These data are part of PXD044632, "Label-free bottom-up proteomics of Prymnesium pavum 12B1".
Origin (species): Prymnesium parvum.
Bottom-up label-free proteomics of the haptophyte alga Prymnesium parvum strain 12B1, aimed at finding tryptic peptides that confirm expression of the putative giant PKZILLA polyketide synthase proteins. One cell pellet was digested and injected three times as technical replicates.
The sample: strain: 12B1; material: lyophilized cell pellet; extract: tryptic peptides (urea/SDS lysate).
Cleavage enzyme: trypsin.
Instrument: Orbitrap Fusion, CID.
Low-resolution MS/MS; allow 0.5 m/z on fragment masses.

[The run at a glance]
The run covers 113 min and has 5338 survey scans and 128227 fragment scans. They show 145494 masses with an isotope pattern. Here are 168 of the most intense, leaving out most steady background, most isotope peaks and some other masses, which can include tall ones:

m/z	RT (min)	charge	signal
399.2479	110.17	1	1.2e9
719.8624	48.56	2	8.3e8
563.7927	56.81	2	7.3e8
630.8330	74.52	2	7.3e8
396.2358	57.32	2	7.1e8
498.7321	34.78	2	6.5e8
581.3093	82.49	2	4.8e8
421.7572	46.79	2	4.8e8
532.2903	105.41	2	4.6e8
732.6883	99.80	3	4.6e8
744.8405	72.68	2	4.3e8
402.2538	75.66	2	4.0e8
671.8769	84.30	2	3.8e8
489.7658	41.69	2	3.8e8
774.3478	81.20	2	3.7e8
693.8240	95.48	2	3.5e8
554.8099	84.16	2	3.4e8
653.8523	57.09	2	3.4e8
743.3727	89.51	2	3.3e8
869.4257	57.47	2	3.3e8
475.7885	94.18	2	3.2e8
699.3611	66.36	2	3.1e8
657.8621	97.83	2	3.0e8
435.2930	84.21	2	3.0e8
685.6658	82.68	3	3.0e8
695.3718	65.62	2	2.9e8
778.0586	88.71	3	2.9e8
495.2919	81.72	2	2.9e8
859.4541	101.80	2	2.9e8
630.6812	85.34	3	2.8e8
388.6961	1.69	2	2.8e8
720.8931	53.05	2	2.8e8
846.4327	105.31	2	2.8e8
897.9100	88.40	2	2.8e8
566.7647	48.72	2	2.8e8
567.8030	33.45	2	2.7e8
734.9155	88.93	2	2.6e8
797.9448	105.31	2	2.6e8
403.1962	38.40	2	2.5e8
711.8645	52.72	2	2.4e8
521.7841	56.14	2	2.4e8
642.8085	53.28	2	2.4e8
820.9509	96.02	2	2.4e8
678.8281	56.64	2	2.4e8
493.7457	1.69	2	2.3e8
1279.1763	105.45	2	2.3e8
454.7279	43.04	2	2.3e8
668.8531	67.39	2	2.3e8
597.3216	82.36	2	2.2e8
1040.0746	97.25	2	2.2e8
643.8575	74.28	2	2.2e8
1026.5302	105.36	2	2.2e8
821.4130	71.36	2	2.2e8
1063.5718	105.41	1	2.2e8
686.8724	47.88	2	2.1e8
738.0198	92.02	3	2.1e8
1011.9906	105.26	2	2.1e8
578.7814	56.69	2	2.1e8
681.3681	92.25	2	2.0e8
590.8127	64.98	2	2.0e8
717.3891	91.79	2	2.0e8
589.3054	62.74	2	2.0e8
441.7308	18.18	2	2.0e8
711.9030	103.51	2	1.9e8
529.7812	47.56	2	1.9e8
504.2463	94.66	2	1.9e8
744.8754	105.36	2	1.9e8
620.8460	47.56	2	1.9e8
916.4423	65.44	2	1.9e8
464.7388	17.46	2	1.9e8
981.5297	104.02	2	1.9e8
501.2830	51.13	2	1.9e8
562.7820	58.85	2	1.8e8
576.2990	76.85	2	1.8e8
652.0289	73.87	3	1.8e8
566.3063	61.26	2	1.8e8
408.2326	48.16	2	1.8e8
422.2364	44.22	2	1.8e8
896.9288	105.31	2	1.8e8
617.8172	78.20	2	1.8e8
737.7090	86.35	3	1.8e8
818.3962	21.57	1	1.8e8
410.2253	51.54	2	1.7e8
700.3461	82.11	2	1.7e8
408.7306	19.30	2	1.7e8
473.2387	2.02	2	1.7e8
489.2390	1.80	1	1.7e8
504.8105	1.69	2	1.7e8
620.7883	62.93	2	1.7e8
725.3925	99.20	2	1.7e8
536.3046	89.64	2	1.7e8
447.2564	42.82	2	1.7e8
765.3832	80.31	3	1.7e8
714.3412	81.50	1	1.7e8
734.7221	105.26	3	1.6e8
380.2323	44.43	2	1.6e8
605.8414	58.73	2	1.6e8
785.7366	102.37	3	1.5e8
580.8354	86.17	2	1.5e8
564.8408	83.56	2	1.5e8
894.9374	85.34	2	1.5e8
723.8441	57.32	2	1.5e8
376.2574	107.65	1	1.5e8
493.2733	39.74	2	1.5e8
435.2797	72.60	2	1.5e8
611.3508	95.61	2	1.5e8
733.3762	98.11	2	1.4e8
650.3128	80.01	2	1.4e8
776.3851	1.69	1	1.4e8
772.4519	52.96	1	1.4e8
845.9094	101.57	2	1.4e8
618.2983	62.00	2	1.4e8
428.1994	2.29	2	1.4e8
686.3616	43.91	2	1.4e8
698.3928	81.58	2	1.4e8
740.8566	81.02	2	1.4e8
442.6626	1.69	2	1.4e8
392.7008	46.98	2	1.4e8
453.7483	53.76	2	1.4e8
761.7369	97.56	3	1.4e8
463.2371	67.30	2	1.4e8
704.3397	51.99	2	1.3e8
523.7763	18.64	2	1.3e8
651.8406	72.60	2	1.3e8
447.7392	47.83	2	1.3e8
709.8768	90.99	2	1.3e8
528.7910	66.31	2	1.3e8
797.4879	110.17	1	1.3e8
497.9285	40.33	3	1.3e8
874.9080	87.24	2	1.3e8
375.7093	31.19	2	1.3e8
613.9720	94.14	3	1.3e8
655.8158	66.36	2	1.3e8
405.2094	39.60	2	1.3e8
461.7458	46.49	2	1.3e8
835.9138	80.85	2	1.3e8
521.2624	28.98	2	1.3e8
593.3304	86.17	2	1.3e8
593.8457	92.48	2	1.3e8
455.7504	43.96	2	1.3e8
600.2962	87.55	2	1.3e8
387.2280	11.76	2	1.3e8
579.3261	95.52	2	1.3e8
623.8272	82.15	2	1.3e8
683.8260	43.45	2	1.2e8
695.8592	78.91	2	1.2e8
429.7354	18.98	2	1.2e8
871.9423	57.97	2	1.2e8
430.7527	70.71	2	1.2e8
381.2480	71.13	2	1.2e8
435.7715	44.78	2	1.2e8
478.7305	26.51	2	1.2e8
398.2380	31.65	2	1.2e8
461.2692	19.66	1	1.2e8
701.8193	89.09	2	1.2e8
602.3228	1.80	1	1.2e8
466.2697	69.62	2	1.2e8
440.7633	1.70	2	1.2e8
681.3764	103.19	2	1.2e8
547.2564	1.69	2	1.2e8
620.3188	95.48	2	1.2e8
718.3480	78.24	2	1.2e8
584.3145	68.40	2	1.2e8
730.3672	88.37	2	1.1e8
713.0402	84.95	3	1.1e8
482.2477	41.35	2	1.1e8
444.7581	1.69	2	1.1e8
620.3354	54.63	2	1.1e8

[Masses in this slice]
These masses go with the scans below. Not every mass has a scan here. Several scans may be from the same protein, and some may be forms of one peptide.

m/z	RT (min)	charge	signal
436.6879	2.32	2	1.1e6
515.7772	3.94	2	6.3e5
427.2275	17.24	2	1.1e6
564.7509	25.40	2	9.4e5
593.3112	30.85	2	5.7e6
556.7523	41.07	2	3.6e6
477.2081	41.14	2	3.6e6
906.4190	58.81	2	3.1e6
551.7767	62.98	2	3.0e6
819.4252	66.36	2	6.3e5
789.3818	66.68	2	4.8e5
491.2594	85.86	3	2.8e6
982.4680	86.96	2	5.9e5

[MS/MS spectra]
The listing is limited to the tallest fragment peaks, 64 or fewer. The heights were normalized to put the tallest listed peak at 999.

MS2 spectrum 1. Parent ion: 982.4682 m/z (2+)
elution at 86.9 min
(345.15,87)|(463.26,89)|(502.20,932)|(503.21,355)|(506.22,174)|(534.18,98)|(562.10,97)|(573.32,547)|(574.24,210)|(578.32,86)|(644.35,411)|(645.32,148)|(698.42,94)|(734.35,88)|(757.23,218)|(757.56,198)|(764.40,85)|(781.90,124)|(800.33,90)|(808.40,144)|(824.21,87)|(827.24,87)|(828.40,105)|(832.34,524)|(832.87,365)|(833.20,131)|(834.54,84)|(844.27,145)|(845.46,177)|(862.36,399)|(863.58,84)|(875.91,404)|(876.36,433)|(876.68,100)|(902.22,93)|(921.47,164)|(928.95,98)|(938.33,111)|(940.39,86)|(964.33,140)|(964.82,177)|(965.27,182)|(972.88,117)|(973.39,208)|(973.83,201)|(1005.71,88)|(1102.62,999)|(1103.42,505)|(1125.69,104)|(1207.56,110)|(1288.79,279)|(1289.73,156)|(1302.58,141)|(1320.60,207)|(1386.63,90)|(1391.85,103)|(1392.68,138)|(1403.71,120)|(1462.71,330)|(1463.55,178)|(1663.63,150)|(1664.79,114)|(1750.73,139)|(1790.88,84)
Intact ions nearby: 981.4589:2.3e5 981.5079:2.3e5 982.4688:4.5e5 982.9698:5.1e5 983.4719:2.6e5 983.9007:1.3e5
What each peak is:
y(4): 502.20
y(5): 573.32
y(6): 644.35
y(7): 757.56
y(10): 1102.62
y(12): 1288.79
y(13): 1403.71
y(15)^2: 832.34
y(16): 1750.73
y(16)^2: 876.36
b(8): 862.36
b(11): 1207.56
b(12): 1320.60
b(14): 1462.71
y(13)-17: 1386.63
b(8)-18: 844.27
b(8)-17: 845.46
b(12)-18: 1302.58
precursor-18^2: 973.39
y(4) iso1: 503.21
y(5) iso1: 574.24
y(6) iso1: 645.32
y(12) iso1: 1289.73
b(14) iso1: 1463.55
Possible identities:
  NVSPYDGEPTFLAAPTER (0.99)
Protein: formate C-acetyltransferase (AB1Y20_021659, A0AB34JJA9)

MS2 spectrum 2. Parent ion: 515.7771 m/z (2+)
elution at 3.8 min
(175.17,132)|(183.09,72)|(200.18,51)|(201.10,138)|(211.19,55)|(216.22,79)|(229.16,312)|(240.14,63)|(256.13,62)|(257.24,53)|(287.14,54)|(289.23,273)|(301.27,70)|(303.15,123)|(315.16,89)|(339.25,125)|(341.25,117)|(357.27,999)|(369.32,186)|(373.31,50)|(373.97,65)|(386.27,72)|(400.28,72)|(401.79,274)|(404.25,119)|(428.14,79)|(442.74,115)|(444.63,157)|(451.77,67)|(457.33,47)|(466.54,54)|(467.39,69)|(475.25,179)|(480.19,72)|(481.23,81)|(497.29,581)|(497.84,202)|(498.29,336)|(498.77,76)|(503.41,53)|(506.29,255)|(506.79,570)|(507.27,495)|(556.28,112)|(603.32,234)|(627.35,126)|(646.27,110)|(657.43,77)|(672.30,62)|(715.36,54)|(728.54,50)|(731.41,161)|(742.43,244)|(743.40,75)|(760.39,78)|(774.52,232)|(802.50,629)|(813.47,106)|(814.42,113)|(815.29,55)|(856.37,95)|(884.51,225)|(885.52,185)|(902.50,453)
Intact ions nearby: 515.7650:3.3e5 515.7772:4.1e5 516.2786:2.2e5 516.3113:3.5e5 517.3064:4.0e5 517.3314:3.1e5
What each peak is:
y(3): 289.23
y(4): 404.25
y(6): 646.27
y(7): 774.52
y(8): 902.50
y(8)^2: 451.77
b(2): 257.24
b(5): 627.35
b(6): 742.43
b(7): 813.47
b(8): 884.51
y(2)-18: 200.18
y(2)-17: 201.10
y(4)-18: 386.27
b(2)-17: 240.14
b(4)-17: 481.23
a(2): 229.16
a(3): 357.27
b(8)^2 or y(8)-18^2: 442.74
precursor-18^2: 506.79
b(6) iso1: 743.40
Possible identities:
  KQQLEDAAK (0.99)
Protein: Eukaryotic translation initiation factor 3 subunit C (AB1Y20_020245, A0AB34JWN6)

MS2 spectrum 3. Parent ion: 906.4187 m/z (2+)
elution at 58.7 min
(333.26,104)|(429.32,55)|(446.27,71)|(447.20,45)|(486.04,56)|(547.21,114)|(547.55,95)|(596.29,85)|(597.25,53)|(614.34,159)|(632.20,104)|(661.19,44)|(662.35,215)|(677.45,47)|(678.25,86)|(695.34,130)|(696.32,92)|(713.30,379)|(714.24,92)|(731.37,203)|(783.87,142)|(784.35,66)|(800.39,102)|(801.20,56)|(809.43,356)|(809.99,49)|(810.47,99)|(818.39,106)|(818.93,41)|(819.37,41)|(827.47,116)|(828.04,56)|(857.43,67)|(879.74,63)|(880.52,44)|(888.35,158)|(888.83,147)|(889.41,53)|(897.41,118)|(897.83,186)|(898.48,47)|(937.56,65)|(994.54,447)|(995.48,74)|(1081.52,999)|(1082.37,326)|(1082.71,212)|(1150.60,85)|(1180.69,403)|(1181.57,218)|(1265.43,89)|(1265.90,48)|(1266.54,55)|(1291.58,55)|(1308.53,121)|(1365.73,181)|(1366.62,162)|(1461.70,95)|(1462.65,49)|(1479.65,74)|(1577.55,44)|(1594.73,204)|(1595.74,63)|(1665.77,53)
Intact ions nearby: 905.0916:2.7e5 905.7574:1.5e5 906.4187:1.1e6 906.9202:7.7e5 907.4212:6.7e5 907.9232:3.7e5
What each peak is:
y(3): 333.26
y(4): 446.27
y(5): 547.21
y(6): 662.35
y(7): 809.43
y(8): 937.56
y(9): 994.54
y(10): 1081.52
y(11): 1180.69
y(12): 1308.53
y(13): 1365.73
y(16)^2: 783.87
y(17)^2: 827.47
b(6): 447.20
b(8): 632.20
b(9): 731.37
b(10): 818.39
b(13): 1150.60
b(14): 1265.43
b(15): 1366.62
b(16): 1479.65
b(17): 1594.73
b(18): 1665.77
y(12)-17: 1291.58
b(8)-18: 614.34
b(9)-18: 713.30
b(10)-18: 800.39
b(11)-18: 857.43
b(16)-18: 1461.70
precursor-18^2: 897.41
b(9)-18 iso1: 714.24
b(10)-18 iso1: 801.20
y(9) iso1: 995.48
y(10) iso1: 1082.37
y(11) iso1: 1181.57
b(17) iso1: 1595.74
Possible identities:
  GTSGGSGQVSGQFDTLDAK (0.99)
Protein: RNA-binding protein 8A (AB1Y20_003921, A0AB34J820)

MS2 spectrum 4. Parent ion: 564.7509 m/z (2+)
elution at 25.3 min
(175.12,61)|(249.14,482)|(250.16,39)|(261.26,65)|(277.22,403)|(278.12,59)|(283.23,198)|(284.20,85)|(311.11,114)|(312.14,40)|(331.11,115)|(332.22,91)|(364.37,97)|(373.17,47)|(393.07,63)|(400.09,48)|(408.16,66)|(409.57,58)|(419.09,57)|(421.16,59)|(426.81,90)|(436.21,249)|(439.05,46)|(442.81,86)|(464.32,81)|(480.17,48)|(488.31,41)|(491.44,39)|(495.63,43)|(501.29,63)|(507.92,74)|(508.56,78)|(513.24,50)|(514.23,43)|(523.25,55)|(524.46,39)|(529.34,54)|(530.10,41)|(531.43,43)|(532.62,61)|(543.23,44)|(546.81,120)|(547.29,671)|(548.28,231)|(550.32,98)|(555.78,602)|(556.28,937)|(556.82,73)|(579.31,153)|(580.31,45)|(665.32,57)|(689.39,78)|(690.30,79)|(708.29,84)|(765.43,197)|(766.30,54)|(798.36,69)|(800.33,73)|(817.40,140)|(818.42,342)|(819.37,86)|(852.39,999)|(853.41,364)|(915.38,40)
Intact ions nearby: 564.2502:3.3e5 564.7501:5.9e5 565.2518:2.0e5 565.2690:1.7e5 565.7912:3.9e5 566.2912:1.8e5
What each peak is:
y(1): 175.12
y(4): 464.32
y(5): 579.31
y(6): 708.29
y(7): 765.43
y(8): 852.39
y(8)^2: 426.81
b(2): 277.22
b(3): 364.37
b(5): 550.32
b(6): 665.32
y(6)-18: 690.30
a(2): 249.14
precursor-18^2: 555.78
y(5) iso1: 580.31
y(7) iso1: 766.30
y(8) iso1: 853.41
Possible identities:
  LYSGEDAM[Oxidation]AR (0.99)
Protein: 4-hydroxy-tetrahydrodipicolinate synthase (AB1Y20_006265, A0AB34J250)

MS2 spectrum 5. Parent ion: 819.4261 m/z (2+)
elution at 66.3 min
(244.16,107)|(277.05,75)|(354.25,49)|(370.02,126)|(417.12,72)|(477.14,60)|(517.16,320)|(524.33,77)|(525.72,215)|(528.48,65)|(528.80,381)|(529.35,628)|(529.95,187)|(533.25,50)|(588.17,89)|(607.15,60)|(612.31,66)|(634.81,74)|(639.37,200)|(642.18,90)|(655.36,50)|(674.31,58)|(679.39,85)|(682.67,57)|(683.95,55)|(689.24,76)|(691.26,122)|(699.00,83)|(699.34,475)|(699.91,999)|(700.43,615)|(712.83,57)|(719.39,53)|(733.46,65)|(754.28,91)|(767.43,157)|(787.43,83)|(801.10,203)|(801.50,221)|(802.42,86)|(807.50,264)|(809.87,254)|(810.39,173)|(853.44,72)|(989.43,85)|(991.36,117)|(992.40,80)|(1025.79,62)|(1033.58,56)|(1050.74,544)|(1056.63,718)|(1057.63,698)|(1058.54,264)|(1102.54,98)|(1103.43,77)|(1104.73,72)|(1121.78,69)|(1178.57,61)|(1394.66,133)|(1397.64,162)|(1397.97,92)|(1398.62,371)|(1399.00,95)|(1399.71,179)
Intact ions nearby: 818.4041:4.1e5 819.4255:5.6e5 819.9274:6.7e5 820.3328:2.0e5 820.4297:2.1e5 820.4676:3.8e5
What each peak is:
y(2): 244.16
y(6): 639.37
y(7): 767.43
y(10): 1050.74
y(10)^2: 525.72
y(11): 1121.78
y(12)^2: 634.81
y(13): 1397.64
y(13)^2: 699.34
b(3): 370.02
b(4): 517.16
b(5): 588.17
b(13): 1394.66
y(3)-18: 354.25
y(5)-18: 524.33
y(10)-17: 1033.58
y(11)-17: 1104.73
b(7)-18: 754.28
b(8)-18: 853.44
precursor-18^2: 810.39
Possible identities:
  [Gln->pyro-Glu]-QEEFAPSVKPAVQPK (0.99)
Protein: Eukaryotic translation initiation factor 3 subunit C (AB1Y20_020245, A0AB34JWN6)

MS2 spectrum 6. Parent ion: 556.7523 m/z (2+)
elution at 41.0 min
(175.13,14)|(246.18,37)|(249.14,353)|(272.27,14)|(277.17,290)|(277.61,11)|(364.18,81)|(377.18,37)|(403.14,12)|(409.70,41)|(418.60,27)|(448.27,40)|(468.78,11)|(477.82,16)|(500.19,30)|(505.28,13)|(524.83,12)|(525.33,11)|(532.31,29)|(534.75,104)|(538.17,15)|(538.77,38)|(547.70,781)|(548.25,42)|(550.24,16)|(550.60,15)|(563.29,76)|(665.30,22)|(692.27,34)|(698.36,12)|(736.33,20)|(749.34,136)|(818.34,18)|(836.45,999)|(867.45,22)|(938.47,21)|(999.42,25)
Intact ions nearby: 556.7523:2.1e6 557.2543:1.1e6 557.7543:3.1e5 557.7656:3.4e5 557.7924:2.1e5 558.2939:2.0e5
Compared with scan 4, this peptide measures about 16.00 Da lighter. Shared peaks include scan 4's b(2), b(3), b(5), b(6) and y(1). Shifted by that mass: scan 4's y(4) to 448.27, y(5) to 563.29, y(6) to 692.27, y(7) to 749.34, y(8) to 836.45.
What each peak is:
y(1): 175.13
y(2): 246.18
y(3): 377.18
y(4): 448.27
y(5): 563.29
y(6): 692.27
y(7): 749.34
y(8): 836.45
y(8)^2: 418.60
y(9): 999.42
y(9)^2: 500.19
b(2): 277.17
b(3): 364.18
b(5): 550.24
b(6): 665.30
b(7): 736.33
b(8): 867.45
b(9): 938.47
y(8)-18: 818.34
y(8)-18^2: 409.70
b(5)-18: 532.31
a(2): 249.14
precursor-18^2: 547.70
Possible identities:
  LYSGEDAMAR (0.99)
Protein: 4-hydroxy-tetrahydrodipicolinate synthase (AB1Y20_006265, A0AB34J250)

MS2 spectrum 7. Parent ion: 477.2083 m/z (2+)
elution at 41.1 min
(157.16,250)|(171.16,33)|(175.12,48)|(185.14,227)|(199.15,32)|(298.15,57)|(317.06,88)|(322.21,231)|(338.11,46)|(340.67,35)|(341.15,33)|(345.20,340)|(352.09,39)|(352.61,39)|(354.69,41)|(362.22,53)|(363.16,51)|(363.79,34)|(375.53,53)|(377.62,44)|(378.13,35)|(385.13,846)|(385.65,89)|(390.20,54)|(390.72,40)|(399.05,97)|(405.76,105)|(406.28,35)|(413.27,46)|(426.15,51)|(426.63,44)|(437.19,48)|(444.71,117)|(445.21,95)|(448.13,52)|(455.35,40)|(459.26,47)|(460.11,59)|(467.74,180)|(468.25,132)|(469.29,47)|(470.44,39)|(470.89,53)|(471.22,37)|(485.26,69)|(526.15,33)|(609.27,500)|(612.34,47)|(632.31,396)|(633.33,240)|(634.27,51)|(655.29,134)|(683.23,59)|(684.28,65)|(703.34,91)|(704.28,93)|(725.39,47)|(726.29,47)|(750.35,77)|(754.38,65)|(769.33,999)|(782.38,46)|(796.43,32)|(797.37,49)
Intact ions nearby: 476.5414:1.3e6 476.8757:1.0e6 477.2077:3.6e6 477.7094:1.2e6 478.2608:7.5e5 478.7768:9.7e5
What each peak is:
y(1): 175.12
y(2): 322.21
y(3): 437.19
y(5): 609.27
y(6): 769.33
y(6)^2: 385.13
b(2): 185.14
b(3): 345.20
b(6): 632.31
a(3): 317.06
a(2) or y(1)-18: 157.16
precursor-18^2: 468.25
Possible identities:
  AIC[Carbamidomethyl]GDDFR (0.98)
Protein: 4-hydroxy-tetrahydrodipicolinate synthase (AB1Y20_006265, A0AB34J250)

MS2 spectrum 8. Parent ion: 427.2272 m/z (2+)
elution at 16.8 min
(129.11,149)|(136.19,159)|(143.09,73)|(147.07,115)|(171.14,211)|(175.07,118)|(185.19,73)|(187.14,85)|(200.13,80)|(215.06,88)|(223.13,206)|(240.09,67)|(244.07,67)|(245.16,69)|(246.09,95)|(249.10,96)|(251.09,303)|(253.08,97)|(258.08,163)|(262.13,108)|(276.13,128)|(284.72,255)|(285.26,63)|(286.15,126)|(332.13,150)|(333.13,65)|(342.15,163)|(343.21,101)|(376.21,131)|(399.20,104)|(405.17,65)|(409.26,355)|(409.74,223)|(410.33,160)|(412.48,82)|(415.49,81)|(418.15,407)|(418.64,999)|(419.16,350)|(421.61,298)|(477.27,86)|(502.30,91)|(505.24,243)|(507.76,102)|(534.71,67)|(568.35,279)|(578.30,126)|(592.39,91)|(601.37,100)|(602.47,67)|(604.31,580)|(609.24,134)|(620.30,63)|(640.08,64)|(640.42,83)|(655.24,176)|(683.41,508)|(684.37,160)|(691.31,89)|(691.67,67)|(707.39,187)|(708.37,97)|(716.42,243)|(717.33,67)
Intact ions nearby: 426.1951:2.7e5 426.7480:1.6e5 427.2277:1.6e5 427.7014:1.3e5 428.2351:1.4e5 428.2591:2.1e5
What each peak is:
y(1): 147.07
y(2): 276.13
y(6): 683.41
b(2): 171.14
b(4): 342.15
b(6): 578.30
b(7): 707.39
y(1)-18: 129.11
a(2): 143.09
precursor-18^2: 418.64
y(6) iso1: 684.37
b(7) iso1: 708.37
Possible identities:
  LGNGHVEK (0.80)
  AVDPPGAAR (0.05)
Protein: Fibrous sheath-interacting protein 1 (AB1Y20_023229, A0AB34JDA4), if the peptide is right

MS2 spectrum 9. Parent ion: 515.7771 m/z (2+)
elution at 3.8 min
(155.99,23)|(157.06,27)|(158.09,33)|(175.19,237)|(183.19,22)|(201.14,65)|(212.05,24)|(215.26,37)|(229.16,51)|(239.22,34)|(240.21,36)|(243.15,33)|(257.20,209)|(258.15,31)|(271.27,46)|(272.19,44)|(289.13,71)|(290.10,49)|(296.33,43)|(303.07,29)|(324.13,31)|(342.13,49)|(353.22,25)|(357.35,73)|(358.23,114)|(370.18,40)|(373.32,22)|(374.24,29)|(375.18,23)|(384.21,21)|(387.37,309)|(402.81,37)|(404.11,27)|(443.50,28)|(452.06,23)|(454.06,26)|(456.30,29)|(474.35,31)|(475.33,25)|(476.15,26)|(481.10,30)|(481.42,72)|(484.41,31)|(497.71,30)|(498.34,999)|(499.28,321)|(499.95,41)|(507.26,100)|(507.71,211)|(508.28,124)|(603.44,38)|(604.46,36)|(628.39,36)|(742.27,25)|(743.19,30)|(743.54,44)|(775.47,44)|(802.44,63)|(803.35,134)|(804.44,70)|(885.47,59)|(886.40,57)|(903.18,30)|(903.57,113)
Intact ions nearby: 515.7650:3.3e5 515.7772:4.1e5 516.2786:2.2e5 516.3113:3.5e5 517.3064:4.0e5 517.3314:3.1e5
The same precursor as scan 2 and at about the same time. Recurring here: scan 2's b(2), b(6) and y(3).
What each peak is:
y(3): 289.13
b(2): 257.20
b(4): 498.34
b(6): 742.27
y(2)-17: 201.14
y(3)-18: 271.27
y(6)-18: 628.39
y(8)-17: 885.47
b(2)-18: 239.22
b(2)-17: 240.21
a(2): 229.16
a(3): 357.35
precursor-17^2: 507.71
b(4) iso1: 499.28
Possible identities:
  KQQLEDAAK (0.90)
Protein: Eukaryotic translation initiation factor 3 subunit C (AB1Y20_020245, A0AB34JWN6)

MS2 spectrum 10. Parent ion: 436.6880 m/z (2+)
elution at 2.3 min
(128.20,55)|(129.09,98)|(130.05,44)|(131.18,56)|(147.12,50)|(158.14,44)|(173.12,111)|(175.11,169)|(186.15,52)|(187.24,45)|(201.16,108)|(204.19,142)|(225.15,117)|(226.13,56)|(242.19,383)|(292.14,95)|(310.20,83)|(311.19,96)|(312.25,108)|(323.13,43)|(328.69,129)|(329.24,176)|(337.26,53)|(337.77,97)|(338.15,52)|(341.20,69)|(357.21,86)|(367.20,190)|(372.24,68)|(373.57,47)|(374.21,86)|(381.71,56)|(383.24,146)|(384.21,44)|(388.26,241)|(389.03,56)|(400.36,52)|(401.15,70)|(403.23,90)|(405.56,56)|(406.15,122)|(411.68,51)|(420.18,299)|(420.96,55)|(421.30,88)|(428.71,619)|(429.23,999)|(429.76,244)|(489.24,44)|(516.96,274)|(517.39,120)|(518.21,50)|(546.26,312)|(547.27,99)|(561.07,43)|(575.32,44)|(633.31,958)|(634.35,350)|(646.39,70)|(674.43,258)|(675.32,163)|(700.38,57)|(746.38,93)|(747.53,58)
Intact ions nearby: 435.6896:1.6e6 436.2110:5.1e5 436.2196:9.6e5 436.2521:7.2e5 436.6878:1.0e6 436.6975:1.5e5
What each peak is: none made
Possible identities: no peptide assigned

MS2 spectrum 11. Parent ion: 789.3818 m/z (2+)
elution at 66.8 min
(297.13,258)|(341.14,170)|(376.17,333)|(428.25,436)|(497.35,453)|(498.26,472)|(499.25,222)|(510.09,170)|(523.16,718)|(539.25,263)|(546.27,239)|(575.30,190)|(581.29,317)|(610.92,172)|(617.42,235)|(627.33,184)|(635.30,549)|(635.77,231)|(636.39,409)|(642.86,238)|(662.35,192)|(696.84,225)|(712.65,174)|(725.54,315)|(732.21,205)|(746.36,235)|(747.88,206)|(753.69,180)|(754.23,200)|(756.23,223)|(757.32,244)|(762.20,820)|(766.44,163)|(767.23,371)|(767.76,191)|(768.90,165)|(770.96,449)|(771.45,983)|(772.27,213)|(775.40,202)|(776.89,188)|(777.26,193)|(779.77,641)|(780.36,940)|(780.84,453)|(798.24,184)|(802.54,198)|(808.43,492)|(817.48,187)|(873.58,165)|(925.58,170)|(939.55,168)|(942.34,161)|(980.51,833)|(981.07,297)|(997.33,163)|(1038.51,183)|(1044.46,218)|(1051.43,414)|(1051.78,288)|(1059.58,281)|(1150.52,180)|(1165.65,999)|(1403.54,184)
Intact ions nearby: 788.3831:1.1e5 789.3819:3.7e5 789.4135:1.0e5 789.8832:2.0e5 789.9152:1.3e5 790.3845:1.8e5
What each peak is:
y(3): 376.17
y(4): 523.16
y(7): 808.43
y(9): 980.51
y(10): 1051.43
y(11): 1165.65
y(14)^2: 696.84
b(11): 942.34
b(15): 1403.54
b(4)-17: 297.13
b(6)-17: 510.09
b(7)-17: 581.29
b(12)-17: 1038.51
precursor-18^2: 780.36
Possible identities:
  ANAGVNAGDTALFSNR (0.99)
Protein: Calpain catalytic domain-containing protein (AB1Y20_000855, A0AB34K974)

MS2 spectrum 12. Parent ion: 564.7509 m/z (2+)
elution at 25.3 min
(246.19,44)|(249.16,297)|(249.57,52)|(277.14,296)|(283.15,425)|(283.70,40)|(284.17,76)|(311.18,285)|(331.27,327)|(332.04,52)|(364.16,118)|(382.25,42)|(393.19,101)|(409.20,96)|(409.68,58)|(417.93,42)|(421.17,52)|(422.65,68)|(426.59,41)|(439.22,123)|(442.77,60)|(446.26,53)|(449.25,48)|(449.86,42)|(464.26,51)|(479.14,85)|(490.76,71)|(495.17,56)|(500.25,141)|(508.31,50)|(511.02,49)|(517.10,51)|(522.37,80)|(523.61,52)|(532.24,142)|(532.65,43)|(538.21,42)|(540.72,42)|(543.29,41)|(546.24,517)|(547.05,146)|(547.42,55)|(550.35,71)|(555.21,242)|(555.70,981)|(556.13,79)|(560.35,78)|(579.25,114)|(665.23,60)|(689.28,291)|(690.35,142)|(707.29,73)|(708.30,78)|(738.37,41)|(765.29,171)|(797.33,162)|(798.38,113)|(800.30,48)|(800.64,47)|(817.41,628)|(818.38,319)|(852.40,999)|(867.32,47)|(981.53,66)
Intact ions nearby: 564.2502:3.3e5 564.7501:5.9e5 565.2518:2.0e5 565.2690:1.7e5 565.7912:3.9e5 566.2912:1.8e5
The same precursor as scan 4 and at about the same time. The peaks in common include scan 4's b(2), b(3), b(5), b(6), y(4), y(5), y(7) and y(8).
What each peak is:
y(2): 246.19
y(3): 393.19
y(4): 464.26
y(5): 579.25
y(7): 765.29
y(8): 852.40
y(9)^2: 508.31
b(2): 277.14
b(3): 364.16
b(4): 421.17
b(5): 550.35
b(6): 665.23
y(4)-18: 446.26
b(5)-18: 532.24
a(2): 249.16
precursor-18^2: 555.70
Possible identities:
  LYSGEDAM[Oxidation]AR (0.99)
Protein: 4-hydroxy-tetrahydrodipicolinate synthase (AB1Y20_006265, A0AB34J250)

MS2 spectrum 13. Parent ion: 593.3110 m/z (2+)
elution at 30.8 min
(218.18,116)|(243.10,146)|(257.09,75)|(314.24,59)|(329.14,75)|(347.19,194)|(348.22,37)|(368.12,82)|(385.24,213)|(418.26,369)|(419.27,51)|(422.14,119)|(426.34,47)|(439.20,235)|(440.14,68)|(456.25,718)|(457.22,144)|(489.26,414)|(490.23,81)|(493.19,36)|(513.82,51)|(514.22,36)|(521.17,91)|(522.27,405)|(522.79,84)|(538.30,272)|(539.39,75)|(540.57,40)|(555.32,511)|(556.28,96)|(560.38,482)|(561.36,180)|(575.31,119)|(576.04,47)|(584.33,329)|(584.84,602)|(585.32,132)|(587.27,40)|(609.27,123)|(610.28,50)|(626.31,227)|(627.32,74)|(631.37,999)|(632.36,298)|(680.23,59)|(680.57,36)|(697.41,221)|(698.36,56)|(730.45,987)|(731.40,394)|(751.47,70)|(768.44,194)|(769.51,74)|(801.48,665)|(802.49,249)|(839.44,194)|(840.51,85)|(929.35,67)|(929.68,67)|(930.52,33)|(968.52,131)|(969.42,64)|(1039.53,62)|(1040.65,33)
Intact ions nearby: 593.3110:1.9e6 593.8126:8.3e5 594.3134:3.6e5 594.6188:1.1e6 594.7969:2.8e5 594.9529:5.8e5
What each peak is:
y(2): 218.18
y(3): 347.19
y(4): 418.26
y(5): 489.26
y(6): 560.38
y(7): 631.37
y(8): 730.45
y(9): 801.48
y(10): 929.68
y(11)^2: 522.27
b(3): 257.09
b(4): 385.24
b(5): 456.25
b(6): 555.32
b(7): 626.31
b(8): 697.41
b(9): 768.44
b(10): 839.44
b(11): 968.52
b(12): 1039.53
y(3)-18: 329.14
b(4)-17: 368.12
b(5)-17: 439.20
b(6)-17: 538.30
b(7)-17: 609.27
b(9)-17: 751.47
precursor-18^2: 584.33
y(4) iso1: 419.27
b(5)-17 iso1: 440.14
b(5) iso1: 457.22
y(5) iso1: 490.23
b(6)-17 iso1: 539.39
b(6) iso1: 556.28
y(6) iso1: 561.36
b(7)-17 iso1: 610.28
b(7) iso1: 627.32
y(7) iso1: 632.36
b(8) iso1: 698.36
y(8) iso1: 731.40
b(9) iso1: 769.51
y(9) iso1: 802.49
b(10) iso1: 840.51
y(10) iso1: 930.52
b(11) iso1: 969.42
b(12) iso1: 1040.65
Possible identities:
  AANQAVAAAAEAK (0.99)
Protein: Eukaryotic translation initiation factor 3 subunit C (AB1Y20_020245, A0AB34JWN6)

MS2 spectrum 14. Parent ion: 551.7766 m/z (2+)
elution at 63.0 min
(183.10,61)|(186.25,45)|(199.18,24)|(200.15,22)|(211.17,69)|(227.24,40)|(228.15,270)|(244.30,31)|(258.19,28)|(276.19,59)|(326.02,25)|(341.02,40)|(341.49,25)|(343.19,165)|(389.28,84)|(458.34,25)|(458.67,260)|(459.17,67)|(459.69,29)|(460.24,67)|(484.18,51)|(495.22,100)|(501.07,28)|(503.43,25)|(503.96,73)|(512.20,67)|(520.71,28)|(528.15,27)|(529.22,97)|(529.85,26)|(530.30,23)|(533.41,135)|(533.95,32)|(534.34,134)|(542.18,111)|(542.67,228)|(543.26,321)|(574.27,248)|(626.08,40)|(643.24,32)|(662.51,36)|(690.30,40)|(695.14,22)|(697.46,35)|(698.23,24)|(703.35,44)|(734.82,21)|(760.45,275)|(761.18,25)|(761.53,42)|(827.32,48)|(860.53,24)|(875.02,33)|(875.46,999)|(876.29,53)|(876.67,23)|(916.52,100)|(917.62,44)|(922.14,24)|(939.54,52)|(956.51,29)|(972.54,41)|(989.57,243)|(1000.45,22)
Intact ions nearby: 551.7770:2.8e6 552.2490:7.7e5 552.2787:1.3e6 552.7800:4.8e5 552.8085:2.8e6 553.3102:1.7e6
What each peak is:
y(2): 276.19
y(3): 389.28
y(4): 460.24
y(5): 574.27
y(6): 760.45
y(7): 875.46
y(8): 989.57
y(8)^2: 495.22
b(2): 228.15
b(3): 343.19
b(4): 529.22
b(5): 643.24
b(8): 956.51
y(2)-18: 258.19
y(8)-17: 972.54
b(2)-17: 211.17
b(4)-17: 512.20
b(8)-17: 939.54
precursor-18^2: 543.26
y(7) iso1: 876.29
Possible identities:
  INDWNALEK (0.99)
Protein: Eukaryotic translation initiation factor 3 subunit C (AB1Y20_020245, A0AB34JWN6)

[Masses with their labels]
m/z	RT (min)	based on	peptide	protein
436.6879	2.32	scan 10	unassigned	-
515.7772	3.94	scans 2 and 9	KQQLEDAAK	Eukaryotic translation initiation factor 3 subunit C (A0AB34JWN6)
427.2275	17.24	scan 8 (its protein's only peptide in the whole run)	LGNGHVEK (uncertain)	Fibrous sheath-interacting protein 1 (A0AB34JDA4), if the peptide is right (rests on one peptide)
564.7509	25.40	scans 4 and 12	LYSGEDAM[Oxidation]AR	4-hydroxy-tetrahydrodipicolinate synthase (A0AB34J250)
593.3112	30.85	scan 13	AANQAVAAAAEAK	Eukaryotic translation initiation factor 3 subunit C (A0AB34JWN6)
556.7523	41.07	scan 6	LYSGEDAMAR	4-hydroxy-tetrahydrodipicolinate synthase (A0AB34J250)
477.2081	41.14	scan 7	AIC[Carbamidomethyl]GDDFR	4-hydroxy-tetrahydrodipicolinate synthase (A0AB34J250)
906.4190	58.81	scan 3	GTSGGSGQVSGQFDTLDAK	RNA-binding protein 8A (A0AB34J820)
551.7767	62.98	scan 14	INDWNALEK	Eukaryotic translation initiation factor 3 subunit C (A0AB34JWN6)
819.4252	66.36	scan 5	[Gln->pyro-Glu]-QEEFAPSVKPAVQPK	Eukaryotic translation initiation factor 3 subunit C (A0AB34JWN6)
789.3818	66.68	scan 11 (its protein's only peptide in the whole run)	ANAGVNAGDTALFSNR	Calpain catalytic domain-containing protein (A0AB34K974) (rests on one peptide)
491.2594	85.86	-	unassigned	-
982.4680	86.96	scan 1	NVSPYDGEPTFLAAPTER	formate C-acetyltransferase (A0AB34JJA9)

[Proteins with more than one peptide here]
- Scans 2, 5, 9, 13 and 14: 4 peptides of Eukaryotic translation initiation factor 3 subunit C (AB1Y20_020245, A0AB34JWN6). These scans cover residues 86-94, 230-244, 470-478 and 524-536 of its 985 residues.
- Scans 4, 6, 7 and 12: 2 peptides of 4-hydroxy-tetrahydrodipicolinate synthase (AB1Y20_006265, A0AB34J250). These scans cover residues 216-233 of its 442 residues.